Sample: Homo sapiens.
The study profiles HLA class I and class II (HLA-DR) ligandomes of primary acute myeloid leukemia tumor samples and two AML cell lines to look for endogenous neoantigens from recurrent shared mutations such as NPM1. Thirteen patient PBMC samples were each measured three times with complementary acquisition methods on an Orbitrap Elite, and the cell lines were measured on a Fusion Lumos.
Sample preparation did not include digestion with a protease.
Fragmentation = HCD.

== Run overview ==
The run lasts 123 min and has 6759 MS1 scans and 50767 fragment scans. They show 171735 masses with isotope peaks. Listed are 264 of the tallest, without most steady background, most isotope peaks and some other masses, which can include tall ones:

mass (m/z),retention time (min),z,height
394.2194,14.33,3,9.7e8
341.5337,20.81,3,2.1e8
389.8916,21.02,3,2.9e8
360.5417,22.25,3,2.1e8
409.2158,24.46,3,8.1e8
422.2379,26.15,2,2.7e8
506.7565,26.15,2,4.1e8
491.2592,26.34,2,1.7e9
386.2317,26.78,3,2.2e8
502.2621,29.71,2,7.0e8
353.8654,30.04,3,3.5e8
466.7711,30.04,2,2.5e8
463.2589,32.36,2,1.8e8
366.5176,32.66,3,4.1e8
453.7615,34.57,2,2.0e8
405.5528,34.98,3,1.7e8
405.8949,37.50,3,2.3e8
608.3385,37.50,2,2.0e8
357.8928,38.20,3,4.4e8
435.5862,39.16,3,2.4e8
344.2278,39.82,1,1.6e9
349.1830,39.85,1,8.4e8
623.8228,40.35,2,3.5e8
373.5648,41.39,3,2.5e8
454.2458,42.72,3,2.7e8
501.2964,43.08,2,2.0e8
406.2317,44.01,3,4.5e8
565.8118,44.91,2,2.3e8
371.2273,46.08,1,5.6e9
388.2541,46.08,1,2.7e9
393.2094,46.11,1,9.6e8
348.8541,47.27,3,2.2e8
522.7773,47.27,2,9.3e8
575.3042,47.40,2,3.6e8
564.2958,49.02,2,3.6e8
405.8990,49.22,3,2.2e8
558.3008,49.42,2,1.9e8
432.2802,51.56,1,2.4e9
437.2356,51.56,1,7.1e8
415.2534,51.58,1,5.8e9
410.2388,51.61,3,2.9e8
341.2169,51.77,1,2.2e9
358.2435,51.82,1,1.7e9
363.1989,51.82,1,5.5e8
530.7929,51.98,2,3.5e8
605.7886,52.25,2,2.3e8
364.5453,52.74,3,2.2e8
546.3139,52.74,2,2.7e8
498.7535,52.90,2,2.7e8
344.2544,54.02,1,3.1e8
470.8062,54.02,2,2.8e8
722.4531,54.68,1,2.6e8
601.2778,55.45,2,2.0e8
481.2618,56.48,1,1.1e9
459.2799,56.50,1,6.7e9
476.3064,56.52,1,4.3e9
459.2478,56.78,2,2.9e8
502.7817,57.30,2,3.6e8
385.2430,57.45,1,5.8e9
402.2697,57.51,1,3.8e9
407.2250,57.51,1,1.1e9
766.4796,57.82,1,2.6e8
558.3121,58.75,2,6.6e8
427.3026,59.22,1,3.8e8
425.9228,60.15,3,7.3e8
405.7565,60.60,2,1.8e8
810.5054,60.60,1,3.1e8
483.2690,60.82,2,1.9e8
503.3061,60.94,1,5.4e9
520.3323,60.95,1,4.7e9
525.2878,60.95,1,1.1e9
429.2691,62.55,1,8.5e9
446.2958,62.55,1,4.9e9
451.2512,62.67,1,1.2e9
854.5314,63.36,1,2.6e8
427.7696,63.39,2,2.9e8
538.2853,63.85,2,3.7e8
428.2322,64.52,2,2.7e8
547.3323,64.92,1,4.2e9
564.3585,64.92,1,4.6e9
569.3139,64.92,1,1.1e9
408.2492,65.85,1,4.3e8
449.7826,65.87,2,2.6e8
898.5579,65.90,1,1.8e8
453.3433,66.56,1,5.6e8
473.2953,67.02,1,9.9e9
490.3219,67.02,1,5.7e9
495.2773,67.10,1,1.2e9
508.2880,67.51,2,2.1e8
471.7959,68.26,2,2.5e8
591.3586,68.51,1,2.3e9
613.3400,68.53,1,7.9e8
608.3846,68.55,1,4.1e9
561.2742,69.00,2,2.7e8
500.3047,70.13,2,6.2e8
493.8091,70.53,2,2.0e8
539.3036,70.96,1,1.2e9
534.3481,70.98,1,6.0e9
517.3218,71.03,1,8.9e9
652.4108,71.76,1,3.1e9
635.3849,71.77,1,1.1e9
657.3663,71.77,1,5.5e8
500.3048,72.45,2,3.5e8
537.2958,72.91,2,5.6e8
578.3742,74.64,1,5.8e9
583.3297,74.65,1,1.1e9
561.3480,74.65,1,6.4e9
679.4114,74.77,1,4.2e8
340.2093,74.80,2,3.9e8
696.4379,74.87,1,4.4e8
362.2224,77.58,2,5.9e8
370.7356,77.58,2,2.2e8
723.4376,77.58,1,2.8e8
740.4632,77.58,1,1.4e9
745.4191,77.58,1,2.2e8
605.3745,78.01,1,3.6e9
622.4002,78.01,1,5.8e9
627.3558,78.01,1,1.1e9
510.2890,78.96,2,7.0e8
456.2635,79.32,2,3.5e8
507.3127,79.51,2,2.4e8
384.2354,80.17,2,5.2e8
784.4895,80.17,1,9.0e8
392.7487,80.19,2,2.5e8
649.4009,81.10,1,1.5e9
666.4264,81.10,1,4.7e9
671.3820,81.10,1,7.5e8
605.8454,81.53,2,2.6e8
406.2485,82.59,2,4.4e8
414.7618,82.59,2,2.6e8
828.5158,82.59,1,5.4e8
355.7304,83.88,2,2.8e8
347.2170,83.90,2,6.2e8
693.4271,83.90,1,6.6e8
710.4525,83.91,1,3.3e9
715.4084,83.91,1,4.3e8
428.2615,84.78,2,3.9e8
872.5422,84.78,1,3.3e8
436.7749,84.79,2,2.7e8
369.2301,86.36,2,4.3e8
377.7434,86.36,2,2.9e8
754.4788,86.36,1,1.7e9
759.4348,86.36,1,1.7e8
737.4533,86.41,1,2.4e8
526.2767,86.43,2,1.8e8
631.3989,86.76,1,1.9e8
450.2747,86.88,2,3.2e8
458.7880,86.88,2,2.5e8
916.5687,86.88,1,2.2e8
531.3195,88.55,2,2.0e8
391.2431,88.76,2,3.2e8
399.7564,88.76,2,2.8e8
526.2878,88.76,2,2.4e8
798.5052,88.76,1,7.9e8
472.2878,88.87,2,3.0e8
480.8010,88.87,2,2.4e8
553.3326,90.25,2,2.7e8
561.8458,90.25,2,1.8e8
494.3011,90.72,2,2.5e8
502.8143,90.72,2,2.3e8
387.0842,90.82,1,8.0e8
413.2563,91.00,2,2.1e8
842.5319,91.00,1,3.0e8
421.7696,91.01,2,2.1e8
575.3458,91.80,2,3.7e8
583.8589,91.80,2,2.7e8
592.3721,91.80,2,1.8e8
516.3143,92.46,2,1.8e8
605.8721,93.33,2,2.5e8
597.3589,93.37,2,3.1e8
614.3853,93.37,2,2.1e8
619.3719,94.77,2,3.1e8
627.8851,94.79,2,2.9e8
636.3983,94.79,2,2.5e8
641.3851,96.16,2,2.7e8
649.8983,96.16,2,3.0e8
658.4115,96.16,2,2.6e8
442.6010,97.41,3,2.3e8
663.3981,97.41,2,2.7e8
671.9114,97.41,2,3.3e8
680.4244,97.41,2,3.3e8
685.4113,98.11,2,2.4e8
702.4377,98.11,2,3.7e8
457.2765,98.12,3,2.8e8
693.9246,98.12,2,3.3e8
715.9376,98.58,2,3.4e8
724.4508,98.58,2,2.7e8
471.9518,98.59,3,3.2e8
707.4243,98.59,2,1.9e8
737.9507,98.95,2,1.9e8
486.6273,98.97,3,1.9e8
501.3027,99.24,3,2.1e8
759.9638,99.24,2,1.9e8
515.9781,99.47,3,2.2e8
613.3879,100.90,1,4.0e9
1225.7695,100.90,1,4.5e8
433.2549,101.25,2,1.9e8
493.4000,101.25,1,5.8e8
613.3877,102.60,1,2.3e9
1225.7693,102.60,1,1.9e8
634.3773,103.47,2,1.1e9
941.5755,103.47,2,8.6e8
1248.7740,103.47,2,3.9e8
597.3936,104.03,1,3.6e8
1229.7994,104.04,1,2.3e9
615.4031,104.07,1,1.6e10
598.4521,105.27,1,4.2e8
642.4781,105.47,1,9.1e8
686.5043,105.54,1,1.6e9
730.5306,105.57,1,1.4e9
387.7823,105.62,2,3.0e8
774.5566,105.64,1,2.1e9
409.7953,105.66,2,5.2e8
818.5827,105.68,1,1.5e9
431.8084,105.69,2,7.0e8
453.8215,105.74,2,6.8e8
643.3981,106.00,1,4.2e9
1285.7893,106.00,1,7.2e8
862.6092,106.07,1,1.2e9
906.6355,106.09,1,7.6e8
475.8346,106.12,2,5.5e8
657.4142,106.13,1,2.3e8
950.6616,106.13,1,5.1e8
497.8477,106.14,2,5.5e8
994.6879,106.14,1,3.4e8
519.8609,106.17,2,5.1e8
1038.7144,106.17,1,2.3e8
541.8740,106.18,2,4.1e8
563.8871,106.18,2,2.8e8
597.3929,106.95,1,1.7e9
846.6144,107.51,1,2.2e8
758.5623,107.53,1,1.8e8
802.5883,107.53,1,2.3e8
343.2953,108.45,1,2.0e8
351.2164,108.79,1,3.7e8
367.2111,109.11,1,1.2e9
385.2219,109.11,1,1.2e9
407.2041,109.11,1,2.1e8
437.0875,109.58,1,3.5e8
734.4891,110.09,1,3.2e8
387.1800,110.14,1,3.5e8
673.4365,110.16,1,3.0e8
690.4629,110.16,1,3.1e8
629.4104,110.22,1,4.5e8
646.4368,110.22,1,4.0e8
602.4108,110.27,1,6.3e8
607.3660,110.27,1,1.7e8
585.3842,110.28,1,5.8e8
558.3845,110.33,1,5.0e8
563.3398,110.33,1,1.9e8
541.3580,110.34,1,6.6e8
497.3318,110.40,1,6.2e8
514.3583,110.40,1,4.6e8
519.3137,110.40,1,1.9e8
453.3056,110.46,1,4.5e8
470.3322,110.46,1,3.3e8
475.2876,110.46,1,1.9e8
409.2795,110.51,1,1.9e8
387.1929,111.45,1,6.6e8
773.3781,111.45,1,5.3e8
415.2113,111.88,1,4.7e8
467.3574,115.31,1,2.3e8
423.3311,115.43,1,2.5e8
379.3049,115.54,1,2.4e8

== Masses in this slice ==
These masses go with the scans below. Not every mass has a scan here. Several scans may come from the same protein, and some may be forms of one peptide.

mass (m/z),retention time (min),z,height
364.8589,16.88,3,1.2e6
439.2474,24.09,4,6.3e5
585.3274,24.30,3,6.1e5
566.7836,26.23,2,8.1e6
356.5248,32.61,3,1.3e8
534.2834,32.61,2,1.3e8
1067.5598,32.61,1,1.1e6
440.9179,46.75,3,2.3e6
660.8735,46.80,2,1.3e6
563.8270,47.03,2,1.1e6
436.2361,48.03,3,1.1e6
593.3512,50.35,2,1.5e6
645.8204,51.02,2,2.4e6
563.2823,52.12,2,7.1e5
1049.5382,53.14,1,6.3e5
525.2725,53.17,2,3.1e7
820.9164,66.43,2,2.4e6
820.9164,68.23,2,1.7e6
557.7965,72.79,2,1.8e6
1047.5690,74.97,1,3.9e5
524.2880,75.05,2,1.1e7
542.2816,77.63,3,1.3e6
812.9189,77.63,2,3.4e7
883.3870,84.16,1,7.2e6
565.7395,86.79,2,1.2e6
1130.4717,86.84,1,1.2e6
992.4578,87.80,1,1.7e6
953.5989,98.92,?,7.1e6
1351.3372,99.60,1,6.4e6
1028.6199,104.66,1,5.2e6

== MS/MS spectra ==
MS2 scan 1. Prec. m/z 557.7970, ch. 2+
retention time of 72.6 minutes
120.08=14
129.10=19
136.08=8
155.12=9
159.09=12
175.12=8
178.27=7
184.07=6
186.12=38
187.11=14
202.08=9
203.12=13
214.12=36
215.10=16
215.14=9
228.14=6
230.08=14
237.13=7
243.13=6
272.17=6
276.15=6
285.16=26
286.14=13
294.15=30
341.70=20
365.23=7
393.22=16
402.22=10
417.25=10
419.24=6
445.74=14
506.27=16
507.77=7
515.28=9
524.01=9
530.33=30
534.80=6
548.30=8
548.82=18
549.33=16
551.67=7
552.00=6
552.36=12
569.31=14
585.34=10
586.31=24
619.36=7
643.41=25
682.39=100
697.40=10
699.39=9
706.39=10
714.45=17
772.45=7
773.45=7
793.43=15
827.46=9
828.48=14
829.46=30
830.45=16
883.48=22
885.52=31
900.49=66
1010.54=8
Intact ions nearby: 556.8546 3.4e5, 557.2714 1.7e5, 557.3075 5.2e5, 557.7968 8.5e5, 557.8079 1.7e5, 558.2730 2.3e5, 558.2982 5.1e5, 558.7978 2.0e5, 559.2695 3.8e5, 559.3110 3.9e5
Identified fragments: 417.25: y3, 530.33: y4, 643.41: y5, 714.45: y6, 828.48: y7, 885.52: y8, 230.08: b2, 243.13: y2-18, 202.08: a2
Rank 1: NDGNAILREI
Confidence: very high, 99%
Protein: T-complex protein 1 subunit gamma (CCT3, P49368)

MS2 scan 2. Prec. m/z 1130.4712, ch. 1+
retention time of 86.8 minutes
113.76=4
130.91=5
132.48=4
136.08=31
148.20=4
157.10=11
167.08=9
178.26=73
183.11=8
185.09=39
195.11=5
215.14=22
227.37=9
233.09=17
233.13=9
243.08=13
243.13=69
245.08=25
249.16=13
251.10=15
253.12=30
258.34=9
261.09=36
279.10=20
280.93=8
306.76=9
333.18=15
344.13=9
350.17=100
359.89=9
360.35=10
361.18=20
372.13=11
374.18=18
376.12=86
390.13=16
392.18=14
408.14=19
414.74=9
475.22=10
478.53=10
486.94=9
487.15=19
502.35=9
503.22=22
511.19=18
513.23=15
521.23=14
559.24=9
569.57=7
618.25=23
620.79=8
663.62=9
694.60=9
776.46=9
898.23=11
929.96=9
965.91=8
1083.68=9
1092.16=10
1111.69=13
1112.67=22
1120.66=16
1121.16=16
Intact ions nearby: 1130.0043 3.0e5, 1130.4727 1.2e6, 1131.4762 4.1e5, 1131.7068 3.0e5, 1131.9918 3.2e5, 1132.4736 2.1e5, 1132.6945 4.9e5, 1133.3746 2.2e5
Identified fragments: 253.12: y2, 350.17: y3, 513.23: y4, 243.13: b2, 374.18: b3, 503.22: b4, 618.25: b5, 215.14: a2, 376.12: int(MED), 390.13: int(EME), 408.14: int(EDY), 136.08: Imm-Y
Rank 1: LEMEDYPSF
Confidence: very high, 99%
Protein: Protein AATF (AATF, Q9NY61)

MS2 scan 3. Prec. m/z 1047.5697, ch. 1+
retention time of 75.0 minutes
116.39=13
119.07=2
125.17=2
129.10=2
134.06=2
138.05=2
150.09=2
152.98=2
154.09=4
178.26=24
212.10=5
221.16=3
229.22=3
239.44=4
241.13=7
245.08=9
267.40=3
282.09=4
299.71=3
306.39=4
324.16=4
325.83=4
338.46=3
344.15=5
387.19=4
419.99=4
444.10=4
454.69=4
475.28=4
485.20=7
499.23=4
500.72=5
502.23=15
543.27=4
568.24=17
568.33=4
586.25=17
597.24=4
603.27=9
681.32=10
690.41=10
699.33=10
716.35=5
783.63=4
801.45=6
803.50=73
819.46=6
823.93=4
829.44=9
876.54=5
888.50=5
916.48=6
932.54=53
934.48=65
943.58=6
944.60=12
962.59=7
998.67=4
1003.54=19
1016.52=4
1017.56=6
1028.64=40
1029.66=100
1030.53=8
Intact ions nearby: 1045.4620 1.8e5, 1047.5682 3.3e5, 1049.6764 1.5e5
Identified fragments: 803.50: y7, 932.54: y8, 245.08: b2, 502.23: b4, 603.27: b5, 716.35: b6, 829.44: b7, 916.48: b8, 485.20: b4-17, 586.25: b5-17, 699.33: b6-17, 801.45: a7, 1030.53: prec-17
Rank 1: DETRTIISL
Confidence: very high, 99%
Protein: Alkyldihydroxyacetonephosphate synthase, peroxisomal (AGPS, O00116)

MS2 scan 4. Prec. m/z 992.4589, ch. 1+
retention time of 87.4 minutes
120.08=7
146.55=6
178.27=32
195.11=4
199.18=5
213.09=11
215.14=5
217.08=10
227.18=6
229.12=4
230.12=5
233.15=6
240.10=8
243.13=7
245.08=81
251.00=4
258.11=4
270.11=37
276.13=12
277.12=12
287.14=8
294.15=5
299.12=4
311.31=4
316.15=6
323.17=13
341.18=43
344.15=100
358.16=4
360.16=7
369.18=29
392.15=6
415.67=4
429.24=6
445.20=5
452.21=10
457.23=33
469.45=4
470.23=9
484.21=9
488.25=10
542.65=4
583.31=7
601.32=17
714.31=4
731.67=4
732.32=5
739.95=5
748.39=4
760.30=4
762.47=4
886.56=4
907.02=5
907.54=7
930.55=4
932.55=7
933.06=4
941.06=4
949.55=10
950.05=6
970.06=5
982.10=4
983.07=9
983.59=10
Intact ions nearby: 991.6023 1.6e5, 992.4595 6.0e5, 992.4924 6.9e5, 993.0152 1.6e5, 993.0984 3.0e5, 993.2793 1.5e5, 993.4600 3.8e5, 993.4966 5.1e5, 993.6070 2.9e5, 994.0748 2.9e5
Identified fragments: 233.15: y2, 601.32: y6, 748.39: y7, 245.08: b2, 392.15: b3, 760.30: b7, 215.14: y2-18, 583.31: y6-18, 217.08: a2, 732.32: a7, 120.08: Imm-F
Rank 1: DEFPDGVTL
Confidence: high, 90%
Protein: Bromodomain adjacent to zinc finger domain protein 1A (BAZ1A, Q9NRL2)

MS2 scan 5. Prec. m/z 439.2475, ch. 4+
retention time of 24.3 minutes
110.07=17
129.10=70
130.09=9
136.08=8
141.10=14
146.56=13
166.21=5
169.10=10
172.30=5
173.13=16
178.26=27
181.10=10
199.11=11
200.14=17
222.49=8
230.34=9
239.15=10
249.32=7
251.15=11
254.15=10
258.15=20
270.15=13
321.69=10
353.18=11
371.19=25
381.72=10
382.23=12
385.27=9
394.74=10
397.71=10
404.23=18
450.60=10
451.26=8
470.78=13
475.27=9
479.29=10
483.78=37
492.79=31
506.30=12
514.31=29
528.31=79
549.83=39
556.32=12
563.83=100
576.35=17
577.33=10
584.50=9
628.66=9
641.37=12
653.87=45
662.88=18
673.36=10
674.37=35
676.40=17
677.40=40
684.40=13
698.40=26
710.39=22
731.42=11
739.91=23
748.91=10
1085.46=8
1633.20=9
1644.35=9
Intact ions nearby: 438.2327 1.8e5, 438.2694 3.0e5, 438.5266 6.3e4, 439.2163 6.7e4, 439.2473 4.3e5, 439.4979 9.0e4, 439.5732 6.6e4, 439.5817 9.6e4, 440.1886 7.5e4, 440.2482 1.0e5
Identified fragments: 258.15: y3, 200.14: b2, 492.79: b10^2+, 528.31: b11^2+, 563.83: b12^2+, 662.88: b14^2+, 698.40: b15^2+, 748.91: b16^2+, 483.78: b10-18^2+, 653.87: b14-18^2+, 739.91: b16-18^2+, 270.15: int(APT), 371.19: int(PTAT)
Rank 1: KARRAASAATAAPTATPAA
Confidence: high, 90%
Protein: Alkyldihydroxyacetonephosphate synthase, peroxisomal (AGPS, O00116)

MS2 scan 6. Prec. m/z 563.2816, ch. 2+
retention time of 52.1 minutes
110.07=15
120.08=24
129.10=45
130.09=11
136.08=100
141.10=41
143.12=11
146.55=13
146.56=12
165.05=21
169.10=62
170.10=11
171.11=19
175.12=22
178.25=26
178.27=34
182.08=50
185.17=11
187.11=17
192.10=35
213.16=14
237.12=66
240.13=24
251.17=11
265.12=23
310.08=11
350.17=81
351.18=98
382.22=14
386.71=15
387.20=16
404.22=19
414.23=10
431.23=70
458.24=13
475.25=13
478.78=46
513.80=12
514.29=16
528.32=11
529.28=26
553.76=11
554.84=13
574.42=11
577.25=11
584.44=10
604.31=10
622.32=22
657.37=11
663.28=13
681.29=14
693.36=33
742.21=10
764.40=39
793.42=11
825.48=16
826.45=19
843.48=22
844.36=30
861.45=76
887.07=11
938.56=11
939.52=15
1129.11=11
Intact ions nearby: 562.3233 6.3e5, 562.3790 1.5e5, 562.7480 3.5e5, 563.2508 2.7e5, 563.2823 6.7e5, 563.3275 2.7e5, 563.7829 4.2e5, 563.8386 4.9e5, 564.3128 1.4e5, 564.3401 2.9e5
Identified fragments: 404.22: y4, 475.25: y5, 622.32: y6, 693.36: y7, 764.40: y8, 861.45: y9, 431.23: y9^2+, 265.12: b2, 604.31: y6-18, 237.12: a2, 240.13: int(PAA), 387.20: int(PAAF), 458.24: int(PAAFA), 529.28: int(PAAFAA), 120.08: Imm-F, 136.08: Imm-Y
Rank 1: YTPAAFAAKDA
Confidence: very high, 99%
Protein: E3 ubiquitin-protein ligase listerin (LTN1, O94822)

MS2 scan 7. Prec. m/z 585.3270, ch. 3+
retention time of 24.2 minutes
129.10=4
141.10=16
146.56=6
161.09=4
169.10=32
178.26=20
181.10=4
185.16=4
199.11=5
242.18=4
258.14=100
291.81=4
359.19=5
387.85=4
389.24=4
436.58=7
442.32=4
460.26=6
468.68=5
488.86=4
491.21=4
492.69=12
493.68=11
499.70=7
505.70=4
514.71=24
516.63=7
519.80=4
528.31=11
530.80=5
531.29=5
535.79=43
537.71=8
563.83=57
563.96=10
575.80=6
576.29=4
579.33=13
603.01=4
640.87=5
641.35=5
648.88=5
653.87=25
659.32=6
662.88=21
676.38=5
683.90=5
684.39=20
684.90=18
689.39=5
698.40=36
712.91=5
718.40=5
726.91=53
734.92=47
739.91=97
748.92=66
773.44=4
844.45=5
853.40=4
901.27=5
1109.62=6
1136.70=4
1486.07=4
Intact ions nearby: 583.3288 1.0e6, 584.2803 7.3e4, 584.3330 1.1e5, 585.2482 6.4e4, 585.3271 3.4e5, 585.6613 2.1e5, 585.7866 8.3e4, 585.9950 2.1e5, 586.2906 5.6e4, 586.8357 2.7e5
The same neutral mass as scan 5, in a different charge state and at about the same time. Recurring here: scan 5's b11^2+, b12^2+, b14^2+, b15^2+, b16^2+ and y3.
Identified fragments: 161.09: y2, 258.14: y3, 359.19: y4, 528.31: b11^2+, 563.83: b12^2+, 662.88: b14^2+, 698.40: b15^2+, 748.92: b16^2+, 1109.62: b12-17, 653.87: b14-18^2+, 689.39: b15-18^2+, 739.91: b16-18^2+, 579.33: prec-18^3+, 141.10: int(AP-28), 169.10: int(AP), 181.10: int(PT-18), 199.11: int(PT)
Rank 1: KARRAASAATAAPTATPAA
Confidence: high, 90%
Protein: Alkyldihydroxyacetonephosphate synthase, peroxisomal (AGPS, O00116)

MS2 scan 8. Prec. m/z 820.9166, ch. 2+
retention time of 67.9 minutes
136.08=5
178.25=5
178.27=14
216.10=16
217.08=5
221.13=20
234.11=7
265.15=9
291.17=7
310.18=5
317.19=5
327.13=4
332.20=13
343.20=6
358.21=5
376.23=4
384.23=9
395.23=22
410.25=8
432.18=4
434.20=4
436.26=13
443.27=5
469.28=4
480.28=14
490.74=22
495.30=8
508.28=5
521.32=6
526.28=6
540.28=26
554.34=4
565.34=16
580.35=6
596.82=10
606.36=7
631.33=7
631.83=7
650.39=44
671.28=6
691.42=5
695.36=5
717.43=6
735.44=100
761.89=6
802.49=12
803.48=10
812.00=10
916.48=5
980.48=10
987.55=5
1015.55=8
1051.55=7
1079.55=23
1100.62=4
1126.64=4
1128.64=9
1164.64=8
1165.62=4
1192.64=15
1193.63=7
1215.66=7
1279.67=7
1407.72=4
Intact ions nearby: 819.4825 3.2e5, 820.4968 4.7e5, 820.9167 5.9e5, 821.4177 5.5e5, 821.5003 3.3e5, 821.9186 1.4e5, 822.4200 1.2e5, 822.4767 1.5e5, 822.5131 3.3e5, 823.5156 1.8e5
Identified fragments: 234.11: y2, 671.28: b5, 434.20: b7^2+, 980.48: b8, 490.74: b8^2+, 1079.55: b9, 540.28: b9^2+, 1192.64: b10, 596.82: b10^2+, 1279.67: b11, 1407.72: b12, 216.10: y2-18, 217.08: y2-17, 916.48: b8-64, 1015.55: b9-64, 1128.64: b10-64, 631.33: b11-18^2+, 695.36: b12-18^2+, 1051.55: a9, 1164.64: a10, 631.83: b11-18^2+ M+1
Rank 1: (+42.01)-MM(+15.99)GHRPVLVLSQNT
Confidence: moderate, 65%
Could also be: (+42.01)-M(+15.99)MGHRPVLVLSQNT - very low, 30%
Localization is not certain.
Protein: T-complex protein 1 subunit gamma (CCT3, P49368)

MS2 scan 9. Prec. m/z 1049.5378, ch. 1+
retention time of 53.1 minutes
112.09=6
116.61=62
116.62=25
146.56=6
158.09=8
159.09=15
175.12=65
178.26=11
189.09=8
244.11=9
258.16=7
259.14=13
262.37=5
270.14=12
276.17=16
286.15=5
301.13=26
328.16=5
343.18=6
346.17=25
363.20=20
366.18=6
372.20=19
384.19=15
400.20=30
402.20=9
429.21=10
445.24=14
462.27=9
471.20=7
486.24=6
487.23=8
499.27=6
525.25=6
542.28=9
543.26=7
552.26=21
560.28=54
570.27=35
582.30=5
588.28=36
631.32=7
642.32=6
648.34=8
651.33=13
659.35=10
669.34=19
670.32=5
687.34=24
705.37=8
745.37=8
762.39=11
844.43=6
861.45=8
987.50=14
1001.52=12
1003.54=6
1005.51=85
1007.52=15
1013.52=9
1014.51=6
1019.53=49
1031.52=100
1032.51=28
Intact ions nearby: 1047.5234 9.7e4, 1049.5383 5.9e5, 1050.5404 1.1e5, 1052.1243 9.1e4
Identified fragments: 175.12: y1, 276.17: y2, 363.20: y3, 462.27: y4, 648.34: y5, 705.37: y6, 762.39: y7, 861.45: y8, 189.09: b2, 402.20: b5, 588.28: b6, 687.34: b7, 631.32: y5-17, 745.37: y7-17, 844.43: y8-17, 384.19: b5-18, 570.27: b6-18, 669.34: b7-18, 560.28: a6, 659.35: a7, 1031.52: prec-18, 1032.51: prec-17, 244.11: int(GW), 258.16: int(WV-28), 286.15: int(WV), 301.13: int(GGW), 343.18: int(GWV), 400.20: int(VGGW), 112.09: Imm-R-17, 159.09: Imm-W
Rank 1: STVGGWVSTR
Confidence: very high, 99%
Protein: Alkyldihydroxyacetonephosphate synthase, peroxisomal (AGPS, O00116)

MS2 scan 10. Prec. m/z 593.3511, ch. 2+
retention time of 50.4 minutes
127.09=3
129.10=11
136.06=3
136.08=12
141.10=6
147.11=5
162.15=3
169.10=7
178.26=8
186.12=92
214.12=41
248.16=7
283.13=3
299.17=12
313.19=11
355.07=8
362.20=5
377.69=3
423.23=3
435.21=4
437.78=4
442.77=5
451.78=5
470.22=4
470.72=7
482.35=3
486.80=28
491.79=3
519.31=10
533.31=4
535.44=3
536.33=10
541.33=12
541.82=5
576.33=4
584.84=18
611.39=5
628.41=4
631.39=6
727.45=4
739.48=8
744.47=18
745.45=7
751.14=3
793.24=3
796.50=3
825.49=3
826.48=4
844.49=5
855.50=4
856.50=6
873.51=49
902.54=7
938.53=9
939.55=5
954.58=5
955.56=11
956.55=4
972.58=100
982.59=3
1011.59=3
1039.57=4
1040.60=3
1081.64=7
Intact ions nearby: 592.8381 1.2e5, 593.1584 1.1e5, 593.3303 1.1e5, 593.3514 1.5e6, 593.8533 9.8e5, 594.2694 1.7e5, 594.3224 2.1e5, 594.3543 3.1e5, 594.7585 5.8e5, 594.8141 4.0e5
Identified fragments: 147.11: y1, 248.16: y2, 362.20: y3, 631.39: y5, 744.47: y6, 873.51: y7, 972.58: y8, 486.80: y8^2+, 536.33: y9^2+, 214.12: b2, 313.19: b3, 938.53: b8, 129.10: y1-18, 727.45: y6-17, 855.50: y7-18, 856.50: y7-17, 954.58: y8-18, 955.56: y8-17, 186.12: a2, 584.84: prec-17^2+
Rank 1: NVVELRINTK
Confidence: very high, 99%
Protein: Ras GTPase-activating protein-binding protein 2 (G3BP2, Q9UN86)

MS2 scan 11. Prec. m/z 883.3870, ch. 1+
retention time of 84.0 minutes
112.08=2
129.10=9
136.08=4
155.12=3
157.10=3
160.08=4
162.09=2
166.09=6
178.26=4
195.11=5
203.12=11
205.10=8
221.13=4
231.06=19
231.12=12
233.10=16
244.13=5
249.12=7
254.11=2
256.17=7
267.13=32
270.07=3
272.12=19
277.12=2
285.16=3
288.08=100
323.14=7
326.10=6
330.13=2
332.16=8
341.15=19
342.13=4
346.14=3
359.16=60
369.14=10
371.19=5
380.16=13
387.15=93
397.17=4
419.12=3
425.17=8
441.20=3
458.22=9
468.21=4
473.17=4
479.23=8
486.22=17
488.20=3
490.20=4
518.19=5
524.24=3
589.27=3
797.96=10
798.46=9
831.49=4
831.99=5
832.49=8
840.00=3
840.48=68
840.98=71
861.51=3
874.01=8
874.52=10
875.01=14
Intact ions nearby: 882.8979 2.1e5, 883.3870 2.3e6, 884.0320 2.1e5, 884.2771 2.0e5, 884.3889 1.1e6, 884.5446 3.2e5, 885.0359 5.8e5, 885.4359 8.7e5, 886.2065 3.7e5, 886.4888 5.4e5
Identified fragments: 166.09: y1, 267.13: y2, 231.06: b2, 288.08: b3, 387.15: b4, 486.22: b5, 249.12: y2-18, 380.16: y3-18, 479.23: y4-18, 369.14: b4-18, 468.21: b5-18, 359.16: a4, 458.22: a5, 256.17: int(GVV), 272.12: int(DGV), 332.16: int(VMT)
Rank 1: DDGVVMTF
Confidence: very high, 99%
Protein: Protein AATF (AATF, Q9NY61)

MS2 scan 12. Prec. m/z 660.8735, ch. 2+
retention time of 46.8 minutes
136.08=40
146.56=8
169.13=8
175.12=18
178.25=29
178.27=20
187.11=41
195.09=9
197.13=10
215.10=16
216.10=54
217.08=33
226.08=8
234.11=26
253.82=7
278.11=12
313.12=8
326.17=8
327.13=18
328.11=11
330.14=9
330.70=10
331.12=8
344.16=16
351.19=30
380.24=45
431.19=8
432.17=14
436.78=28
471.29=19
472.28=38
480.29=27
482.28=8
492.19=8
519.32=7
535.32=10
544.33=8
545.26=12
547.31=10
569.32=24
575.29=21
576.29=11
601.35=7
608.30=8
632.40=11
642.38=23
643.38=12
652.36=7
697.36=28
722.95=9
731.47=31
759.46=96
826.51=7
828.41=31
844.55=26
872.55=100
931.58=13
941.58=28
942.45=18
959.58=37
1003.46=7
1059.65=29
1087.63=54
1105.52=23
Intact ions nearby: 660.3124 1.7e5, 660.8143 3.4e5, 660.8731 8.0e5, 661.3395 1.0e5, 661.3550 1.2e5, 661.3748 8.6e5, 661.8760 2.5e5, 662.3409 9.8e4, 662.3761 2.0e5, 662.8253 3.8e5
Identified fragments: 234.11: y2, 195.09: b2, 351.19: b3, 547.31: b5, 330.70: b6^2+, 759.46: b7, 380.24: b7^2+, 872.55: b8, 436.78: b8^2+, 959.58: b9, 480.29: b9^2+, 1087.63: b10, 544.33: b10^2+, 601.35: b11^2+, 216.10: y2-18, 217.08: y2-17, 344.16: y3-18, 431.19: y4-18, 432.17: y4-17, 545.26: y5-17, 642.38: b6-18, 643.38: b6-17, 941.58: b9-18, 471.29: b9-18^2+, 535.32: b10-18^2+, 519.32: a5, 731.47: a7, 844.55: a8, 1059.65: a10, 652.36: prec-17^2+, 169.13: int(PV-28), 197.13: int(PV), 330.14: int(SQN)
Rank 1: GHRPVLVLSQNT
Confidence: very high, 99%
Protein: T-complex protein 1 subunit gamma (CCT3, P49368)

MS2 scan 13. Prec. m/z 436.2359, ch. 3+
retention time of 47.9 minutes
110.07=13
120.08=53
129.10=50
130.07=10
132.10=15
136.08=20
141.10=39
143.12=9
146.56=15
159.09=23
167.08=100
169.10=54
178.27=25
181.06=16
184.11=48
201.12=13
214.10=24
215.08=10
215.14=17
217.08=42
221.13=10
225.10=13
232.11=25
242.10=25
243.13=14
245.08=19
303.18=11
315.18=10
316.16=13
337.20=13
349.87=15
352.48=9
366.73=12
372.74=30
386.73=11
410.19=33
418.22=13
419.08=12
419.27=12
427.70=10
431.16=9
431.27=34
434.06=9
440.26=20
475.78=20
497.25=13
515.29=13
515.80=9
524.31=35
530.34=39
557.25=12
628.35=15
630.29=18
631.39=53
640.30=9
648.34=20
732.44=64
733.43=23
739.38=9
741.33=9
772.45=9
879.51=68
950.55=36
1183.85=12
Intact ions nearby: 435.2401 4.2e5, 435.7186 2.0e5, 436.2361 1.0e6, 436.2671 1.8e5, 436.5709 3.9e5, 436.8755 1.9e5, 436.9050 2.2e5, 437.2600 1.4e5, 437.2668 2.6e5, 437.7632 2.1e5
Identified fragments: 431.27: y3, 530.34: y4, 631.39: y5, 732.44: y6, 366.73: y6^2+, 879.51: y7, 440.26: y7^2+, 950.55: y8, 475.78: y8^2+, 524.31: y9^2+, 349.87: y9^3+, 129.10: y1-18, 242.10: b2-18, 410.19: b4-18, 557.25: b5-18, 232.11: a2, 120.08: Imm-F
Rank 1: QMPAFTTVQRK
Confidence: very high, 99%
Protein: CCR4-NOT transcription complex subunit 10 (CNOT10, Q9H9A5)

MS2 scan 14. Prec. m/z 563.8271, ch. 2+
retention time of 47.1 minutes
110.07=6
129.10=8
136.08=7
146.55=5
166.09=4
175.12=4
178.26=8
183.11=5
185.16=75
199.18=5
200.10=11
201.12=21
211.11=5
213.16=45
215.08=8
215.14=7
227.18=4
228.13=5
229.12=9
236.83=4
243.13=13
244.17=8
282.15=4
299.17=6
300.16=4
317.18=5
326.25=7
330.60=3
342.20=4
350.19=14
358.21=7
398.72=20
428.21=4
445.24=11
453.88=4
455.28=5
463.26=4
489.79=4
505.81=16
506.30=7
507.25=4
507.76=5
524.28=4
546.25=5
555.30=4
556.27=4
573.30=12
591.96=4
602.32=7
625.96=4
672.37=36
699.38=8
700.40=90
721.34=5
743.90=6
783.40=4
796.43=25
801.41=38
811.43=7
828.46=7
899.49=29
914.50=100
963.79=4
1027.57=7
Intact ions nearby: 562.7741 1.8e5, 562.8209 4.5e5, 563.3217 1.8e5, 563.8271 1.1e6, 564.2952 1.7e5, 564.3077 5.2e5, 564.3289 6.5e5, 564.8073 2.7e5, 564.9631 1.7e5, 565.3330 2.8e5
Identified fragments: 244.17: y2, 358.21: y3, 445.24: y4, 573.30: y5, 672.37: y6, 801.41: y7, 914.50: y8, 1027.57: y9, 213.16: b2, 326.25: b3, 129.10: y1-18, 428.21: y4-17, 556.27: y5-17, 783.40: y7-18, 185.16: a2, 199.18: int(IL-28), 201.12: int(EV-28), 211.11: int(EV-18), 215.14: int(LE-28), 227.18: int(IL), 228.13: int(VQ), 229.12: int(EV), 243.13: int(LE), 342.20: int(LEV)
Rank 1: VILEVQSNPK
Confidence: very high, 99%
Protein: Cleavage and polyadenylation specificity factor subunit 3 (CPSF3, Q9UKF6)

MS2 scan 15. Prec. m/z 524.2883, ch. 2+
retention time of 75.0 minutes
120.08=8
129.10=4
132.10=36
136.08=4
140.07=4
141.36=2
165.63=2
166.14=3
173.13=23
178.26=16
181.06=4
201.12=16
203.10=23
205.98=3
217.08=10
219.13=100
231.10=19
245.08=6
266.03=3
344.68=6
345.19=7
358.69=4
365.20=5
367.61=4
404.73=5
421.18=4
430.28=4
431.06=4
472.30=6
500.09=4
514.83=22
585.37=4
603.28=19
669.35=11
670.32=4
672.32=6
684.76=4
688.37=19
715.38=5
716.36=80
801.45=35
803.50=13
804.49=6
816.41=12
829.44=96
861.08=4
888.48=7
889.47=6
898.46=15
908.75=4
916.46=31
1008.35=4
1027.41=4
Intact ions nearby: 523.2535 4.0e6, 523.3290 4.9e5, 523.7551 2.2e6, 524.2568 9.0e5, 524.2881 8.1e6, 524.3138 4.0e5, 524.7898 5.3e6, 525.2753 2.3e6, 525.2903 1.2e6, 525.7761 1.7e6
Same neutral mass as scan 3, at another charge and at about the same time. The peaks in common include scan 3's b2, b5, b6, b7 and y7.
Identified fragments: 132.10: y1, 219.13: y2, 803.50: y7, 245.08: b2, 603.28: b5, 716.36: b6, 358.69: b6^2+, 829.44: b7, 201.12: y2-18, 898.46: b8-18, 217.08: a2, 688.37: a6, 801.45: a7, 203.10: int(ET-28), 231.10: int(ET)
Rank 1: DETRTIISL
Confidence: very high, 98%
Protein: Alkyldihydroxyacetonephosphate synthase, peroxisomal (AGPS, O00116)

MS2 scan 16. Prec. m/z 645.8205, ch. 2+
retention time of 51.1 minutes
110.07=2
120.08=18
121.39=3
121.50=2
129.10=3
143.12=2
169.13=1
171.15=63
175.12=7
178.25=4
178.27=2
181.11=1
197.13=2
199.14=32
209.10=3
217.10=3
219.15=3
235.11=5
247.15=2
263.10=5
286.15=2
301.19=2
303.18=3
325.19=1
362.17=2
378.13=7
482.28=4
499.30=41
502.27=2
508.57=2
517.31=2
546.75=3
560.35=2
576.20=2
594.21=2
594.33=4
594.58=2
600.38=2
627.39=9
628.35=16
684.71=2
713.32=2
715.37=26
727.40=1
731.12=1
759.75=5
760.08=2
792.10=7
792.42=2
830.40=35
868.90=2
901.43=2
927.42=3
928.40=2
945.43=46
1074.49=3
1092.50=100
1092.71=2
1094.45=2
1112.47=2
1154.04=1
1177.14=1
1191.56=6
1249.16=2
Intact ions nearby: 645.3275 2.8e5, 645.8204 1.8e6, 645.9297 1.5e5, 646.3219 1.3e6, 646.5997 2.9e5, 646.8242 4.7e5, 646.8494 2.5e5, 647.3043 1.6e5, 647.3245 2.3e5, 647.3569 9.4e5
Identified fragments: 175.12: y1, 303.18: y2, 499.30: y4, 715.37: y6, 830.40: y7, 945.43: y8, 1092.50: y9, 546.75: y9^2+, 1191.56: y10, 199.14: b2, 286.15: y2-17, 482.28: y4-17, 927.42: y8-18, 928.40: y8-17, 1074.49: y9-18, 171.15: a2, 169.13: int(PV-28), 197.13: int(PV), 219.15: int(VF-28), 235.11: int(FD-28), 247.15: int(VF), 263.10: int(FD), 325.19: int(PVQ), 362.17: int(VFD), 378.13: int(FDD), 120.08: Imm-F
Rank 1: VVFDDSEPVQR
Confidence: very high, 99%
Protein: Ras GTPase-activating protein-binding protein 2 (G3BP2, Q9UN86)

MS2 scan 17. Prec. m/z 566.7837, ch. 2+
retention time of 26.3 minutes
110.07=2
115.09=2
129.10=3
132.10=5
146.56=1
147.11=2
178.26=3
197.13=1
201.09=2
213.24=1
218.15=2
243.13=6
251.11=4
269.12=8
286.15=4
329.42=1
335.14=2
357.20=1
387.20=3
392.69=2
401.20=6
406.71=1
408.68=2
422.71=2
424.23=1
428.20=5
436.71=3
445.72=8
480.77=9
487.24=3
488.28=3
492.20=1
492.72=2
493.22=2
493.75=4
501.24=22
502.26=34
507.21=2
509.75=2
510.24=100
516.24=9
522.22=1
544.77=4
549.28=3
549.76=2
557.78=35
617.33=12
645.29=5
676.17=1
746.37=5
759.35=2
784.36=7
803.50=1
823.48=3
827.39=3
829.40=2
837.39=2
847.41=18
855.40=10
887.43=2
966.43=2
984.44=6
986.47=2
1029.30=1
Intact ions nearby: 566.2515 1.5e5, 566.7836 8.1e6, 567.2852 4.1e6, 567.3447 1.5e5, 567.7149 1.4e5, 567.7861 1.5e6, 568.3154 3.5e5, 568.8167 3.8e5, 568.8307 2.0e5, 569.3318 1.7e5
Identified fragments: 132.10: y1, 488.28: y4, 617.33: y5, 746.37: y6, 847.41: y7, 502.26: y8^2+, 286.15: b2, 387.20: b3, 516.24: b4, 645.29: b5, 401.20: b6^2+, 436.71: b7^2+, 501.24: b8^2+, 243.13: y2-18, 829.40: y7-18, 493.75: y8-17^2+, 269.12: b2-17, 784.36: b6-17, 392.69: b6-17^2+, 855.40: b7-17, 428.20: b7-17^2+, 984.44: b8-17, 492.72: b8-17^2+, 557.78: prec-18^2+, 201.09: int(AE), 493.22: b8-17^2+ M+1
Rank 1: ERTEERAEL
Confidence: very high, 99%
Protein: Tropomyosin alpha-3 chain (TPM3, P06753)

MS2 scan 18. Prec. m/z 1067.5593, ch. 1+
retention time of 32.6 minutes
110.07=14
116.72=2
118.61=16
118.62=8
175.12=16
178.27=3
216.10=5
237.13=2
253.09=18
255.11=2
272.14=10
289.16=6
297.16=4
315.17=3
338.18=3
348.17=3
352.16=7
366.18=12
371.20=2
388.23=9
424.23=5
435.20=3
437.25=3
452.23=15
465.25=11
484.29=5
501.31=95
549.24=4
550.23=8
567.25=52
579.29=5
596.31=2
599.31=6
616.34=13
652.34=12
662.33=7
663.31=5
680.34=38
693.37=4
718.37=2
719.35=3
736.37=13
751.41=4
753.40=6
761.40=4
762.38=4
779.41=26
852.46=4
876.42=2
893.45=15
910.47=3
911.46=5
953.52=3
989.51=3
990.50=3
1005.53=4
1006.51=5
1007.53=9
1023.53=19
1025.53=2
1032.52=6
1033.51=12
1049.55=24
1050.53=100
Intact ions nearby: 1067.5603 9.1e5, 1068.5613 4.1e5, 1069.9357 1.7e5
Identified fragments: 175.12: y1, 289.16: y2, 388.23: y3, 501.31: y4, 616.34: y5, 753.40: y6, 953.52: y8, 216.10: b2, 315.17: b3, 452.23: b4, 567.25: b5, 680.34: b6, 779.41: b7, 893.45: b8, 484.29: y4-17, 599.31: y5-17, 736.37: y6-17, 435.20: b4-17, 549.24: b5-18, 550.23: b5-17, 662.33: b6-18, 663.31: b6-17, 761.40: b7-18, 762.38: b7-17, 876.42: b8-17, 424.23: a4, 652.34: a6, 751.41: a7, 1049.55: prec-18, 1050.53: prec-17, 237.13: int(VH), 253.09: int(HD), 338.18: int(TVH), 352.16: int(VHD), 366.18: int(HDI), 465.25: int(VHDI), 110.07: Imm-H
Rank 1: NTVHDIVNR
Confidence: very high, 99%
Protein: Cleavage and polyadenylation specificity factor subunit 3 (CPSF3, Q9UKF6)

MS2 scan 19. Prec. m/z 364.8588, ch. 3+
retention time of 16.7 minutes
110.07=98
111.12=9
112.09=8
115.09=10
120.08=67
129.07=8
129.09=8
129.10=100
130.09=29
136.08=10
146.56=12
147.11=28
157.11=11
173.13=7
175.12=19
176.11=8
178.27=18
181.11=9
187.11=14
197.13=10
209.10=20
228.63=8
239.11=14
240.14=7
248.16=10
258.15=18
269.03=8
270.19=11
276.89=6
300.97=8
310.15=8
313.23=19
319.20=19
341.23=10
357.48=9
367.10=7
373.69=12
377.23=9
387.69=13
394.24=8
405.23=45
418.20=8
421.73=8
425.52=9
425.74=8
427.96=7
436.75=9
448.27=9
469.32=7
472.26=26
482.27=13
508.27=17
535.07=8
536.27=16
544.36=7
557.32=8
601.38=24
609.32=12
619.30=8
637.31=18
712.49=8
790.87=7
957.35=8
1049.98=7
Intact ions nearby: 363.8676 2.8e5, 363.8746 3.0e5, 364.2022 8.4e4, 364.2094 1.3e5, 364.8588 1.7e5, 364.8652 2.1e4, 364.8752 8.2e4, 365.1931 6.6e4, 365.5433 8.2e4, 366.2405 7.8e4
Identified fragments: 147.11: y1, 248.16: y2, 319.20: y3, 228.63: y4^2+, 418.20: y7^2+, 405.23: b3, 536.27: b4, 637.31: b5, 387.69: b6^2+, 129.10: y1-18, 130.09: y1-17, 619.30: b5-18, 310.15: b5-18^2+, 377.23: a3, 508.27: a4, 609.32: a5, 110.07: Imm-H, 112.09: Imm-R-17, 120.08: Imm-F
Rank 1: RTFMTHATK
Confidence: very high, 99%
Protein: Cleavage and polyadenylation specificity factor subunit 3 (CPSF3, Q9UKF6)

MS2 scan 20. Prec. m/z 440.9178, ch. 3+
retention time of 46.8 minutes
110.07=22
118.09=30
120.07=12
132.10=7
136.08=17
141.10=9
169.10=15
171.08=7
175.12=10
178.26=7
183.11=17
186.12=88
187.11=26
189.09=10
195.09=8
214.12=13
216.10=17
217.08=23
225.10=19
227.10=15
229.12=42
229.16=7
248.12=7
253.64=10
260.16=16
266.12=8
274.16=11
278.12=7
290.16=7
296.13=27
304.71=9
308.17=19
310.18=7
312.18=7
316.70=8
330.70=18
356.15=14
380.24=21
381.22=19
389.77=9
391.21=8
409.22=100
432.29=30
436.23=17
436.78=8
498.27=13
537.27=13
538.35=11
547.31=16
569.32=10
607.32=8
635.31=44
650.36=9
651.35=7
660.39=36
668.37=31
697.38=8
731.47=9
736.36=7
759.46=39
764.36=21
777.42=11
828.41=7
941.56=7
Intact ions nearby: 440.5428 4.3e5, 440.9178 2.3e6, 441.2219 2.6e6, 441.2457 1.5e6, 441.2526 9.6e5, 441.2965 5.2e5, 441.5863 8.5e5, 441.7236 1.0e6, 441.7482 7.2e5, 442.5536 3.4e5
The same neutral mass as scan 12, in a different charge state and at about the same time. Shared peaks include that scan's b2, b5, b6^2+, b7, b7^2+ and b8^2+.
Identified fragments: 120.07: y1, 195.09: b2, 547.31: b5, 274.16: b5^2+, 660.39: b6, 330.70: b6^2+, 759.46: b7, 380.24: b7^2+, 436.78: b8^2+, 216.10: y2-18, 217.08: y2-17, 941.56: b9-18, 110.07: Imm-H
Rank 1: GHRPVLVLSQNT
Confidence: very high, 99%
Protein: T-complex protein 1 subunit gamma (CCT3, P49368)

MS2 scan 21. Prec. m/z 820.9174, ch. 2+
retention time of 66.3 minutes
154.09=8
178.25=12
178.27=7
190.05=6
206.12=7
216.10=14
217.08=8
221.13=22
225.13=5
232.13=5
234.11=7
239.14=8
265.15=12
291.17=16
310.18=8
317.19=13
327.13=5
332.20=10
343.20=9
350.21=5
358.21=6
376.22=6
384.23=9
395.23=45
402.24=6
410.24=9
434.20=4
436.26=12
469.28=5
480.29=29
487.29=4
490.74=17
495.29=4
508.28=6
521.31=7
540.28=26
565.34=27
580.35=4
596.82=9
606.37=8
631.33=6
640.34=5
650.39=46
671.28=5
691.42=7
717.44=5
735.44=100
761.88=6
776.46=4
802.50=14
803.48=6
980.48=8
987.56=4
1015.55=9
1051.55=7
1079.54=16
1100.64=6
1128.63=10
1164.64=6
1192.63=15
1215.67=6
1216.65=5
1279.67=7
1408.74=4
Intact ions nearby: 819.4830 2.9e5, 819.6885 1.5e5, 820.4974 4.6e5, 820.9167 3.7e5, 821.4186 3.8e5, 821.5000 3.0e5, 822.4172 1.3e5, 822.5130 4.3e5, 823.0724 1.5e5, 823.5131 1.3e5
Relative to scan 12, the neutral mass is about 320.09 Da heavier. The peaks in common include scan 12's y2. Shifted by that mass, divided by the ion's charge: that scan's b3 to 671.28 (b5 here), b6^2+ to 490.74 (b8^2+ here), b7 to 1079.54 (b9 here), b7^2+ to 540.28 (b9^2+ here), b8 to 1192.63 (b10 here).
Identified fragments: 234.11: y2, 190.05: b1, 671.28: b5, 434.20: b7^2+, 980.48: b8, 490.74: b8^2+, 1079.54: b9, 540.28: b9^2+, 1192.63: b10, 596.82: b10^2+, 1279.67: b11, 640.34: b11^2+, 216.10: y2-18, 217.08: y2-17, 1015.55: b9-64, 1128.63: b10-64, 1215.67: b11-64, 631.33: b11-18^2+, 1164.64: a10
Rank 1: (+42.01)-M(+15.99)MGHRPVLVLSQNT
Confidence: high, 85%
Could also be: (+42.01)-MM(+15.99)GHRPVLVLSQNT - very low, 15%
Localization is not certain.
Protein: T-complex protein 1 subunit gamma (CCT3, P49368)

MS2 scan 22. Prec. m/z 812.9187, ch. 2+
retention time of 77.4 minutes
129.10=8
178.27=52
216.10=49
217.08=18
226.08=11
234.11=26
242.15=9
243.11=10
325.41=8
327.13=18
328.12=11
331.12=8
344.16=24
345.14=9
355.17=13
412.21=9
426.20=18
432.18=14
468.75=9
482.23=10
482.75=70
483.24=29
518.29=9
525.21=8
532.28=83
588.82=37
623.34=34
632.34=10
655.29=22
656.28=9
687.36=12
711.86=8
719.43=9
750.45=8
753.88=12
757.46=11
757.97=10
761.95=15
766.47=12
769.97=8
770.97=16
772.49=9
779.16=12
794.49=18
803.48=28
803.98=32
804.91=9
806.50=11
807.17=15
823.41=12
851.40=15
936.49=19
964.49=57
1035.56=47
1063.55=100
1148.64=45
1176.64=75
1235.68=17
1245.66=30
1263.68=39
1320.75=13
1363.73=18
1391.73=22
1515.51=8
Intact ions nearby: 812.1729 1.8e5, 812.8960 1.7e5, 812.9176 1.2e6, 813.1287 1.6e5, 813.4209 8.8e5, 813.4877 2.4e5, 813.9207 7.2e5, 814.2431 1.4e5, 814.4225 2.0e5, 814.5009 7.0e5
Relative to scan 21, the neutral mass is about 16.00 Da lighter. Shared peaks include scan 21's y2. Moved by the same mass, divided by the ion's charge: scan 21's b5 to 655.29, b7^2+ to 426.20, b8 to 964.49, b8^2+ to 482.75, b9 to 1063.55.
Identified fragments: 234.11: y2, 1320.75: y12, 655.29: b5, 851.40: b7, 426.20: b7^2+, 964.49: b8, 482.75: b8^2+, 1063.55: b9, 532.28: b9^2+, 1176.64: b10, 588.82: b10^2+, 1263.68: b11, 632.34: b11^2+, 1391.73: b12, 216.10: y2-18, 217.08: y2-17, 344.16: y3-18, 345.14: y3-17, 432.18: y4-17, 1245.66: b11-18, 623.34: b11-18^2+, 687.36: b12-18^2+, 823.41: a7, 936.49: a8, 1035.56: a9, 1148.64: a10, 1235.68: a11, 1363.73: a12, 243.11: int(QN)
Rank 1: (+42.01)-MMGHRPVLVLSQNT
Confidence: very high, 99%
Protein: T-complex protein 1 subunit gamma (CCT3, P49368)

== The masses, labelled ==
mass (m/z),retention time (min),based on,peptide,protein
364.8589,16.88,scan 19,RTFMTHATK,CPSF3
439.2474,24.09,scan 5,KARRAASAATAAPTATPAA,AGPS
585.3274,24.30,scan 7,KARRAASAATAAPTATPAA,AGPS
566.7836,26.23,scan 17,ERTEERAEL,TPM3
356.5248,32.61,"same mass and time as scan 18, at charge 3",NTVHDIVNR,CPSF3
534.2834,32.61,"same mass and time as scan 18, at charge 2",NTVHDIVNR,CPSF3
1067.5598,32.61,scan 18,NTVHDIVNR,CPSF3
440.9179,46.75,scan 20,GHRPVLVLSQNT,CCT3
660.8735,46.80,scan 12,GHRPVLVLSQNT,CCT3
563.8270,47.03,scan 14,VILEVQSNPK,CPSF3
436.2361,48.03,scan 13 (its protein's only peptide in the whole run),QMPAFTTVQRK,CNOT10 (rests on one peptide)
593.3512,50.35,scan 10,NVVELRINTK,G3BP2
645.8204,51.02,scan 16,VVFDDSEPVQR,G3BP2
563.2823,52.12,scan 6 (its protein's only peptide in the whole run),YTPAAFAAKDA,LTN1 (rests on one peptide)
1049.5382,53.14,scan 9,STVGGWVSTR,AGPS
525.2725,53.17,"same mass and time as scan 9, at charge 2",STVGGWVSTR,AGPS
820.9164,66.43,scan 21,(+42.01)-M(+15.99)MGHRPVLVLSQNT (site uncertain),CCT3
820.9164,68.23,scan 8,(+42.01)-MM(+15.99)GHRPVLVLSQNT (site uncertain),CCT3
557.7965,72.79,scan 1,NDGNAILREI,CCT3
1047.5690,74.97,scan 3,DETRTIISL,AGPS
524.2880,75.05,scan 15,DETRTIISL,AGPS
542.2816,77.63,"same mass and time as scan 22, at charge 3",(+42.01)-MMGHRPVLVLSQNT,CCT3
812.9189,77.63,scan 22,(+42.01)-MMGHRPVLVLSQNT,CCT3
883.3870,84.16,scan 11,DDGVVMTF,AATF
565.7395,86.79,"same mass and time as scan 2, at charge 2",LEMEDYPSF,AATF
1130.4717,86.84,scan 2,LEMEDYPSF,AATF
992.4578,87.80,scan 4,DEFPDGVTL,BAZ1A
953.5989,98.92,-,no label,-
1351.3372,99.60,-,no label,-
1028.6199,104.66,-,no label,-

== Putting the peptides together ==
- Scans 1, 8, 12, 20, 21 and 22: 3 peptides of T-complex protein 1 subunit gamma (CCT3, P49368). These scans cover residues 1-14 and 61-70 of its 545 residues.
- Scans 2 and 11: 2 peptides of Protein AATF (AATF, Q9NY61). These scans cover residues 205-212 and 343-351 of its 560 residues.
- Scans 3, 5, 7, 9 and 15: 3 peptides of Alkyldihydroxyacetonephosphate synthase, peroxisomal (AGPS, O00116). These scans cover residues 59-77, 250-258 and 308-317 of its 658 residues.
- Scans 10 and 16: 2 peptides of Ras GTPase-activating protein-binding protein 2 (G3BP2, Q9UN86). These scans cover residues 356-365 and 377-387 of its 482 residues.
- Scans 14, 18 and 19: 3 peptides of Cleavage and polyadenylation specificity factor subunit 3 (CPSF3, Q9UKF6). These scans cover residues 92-100, 224-232 and 583-592 of its 684 residues.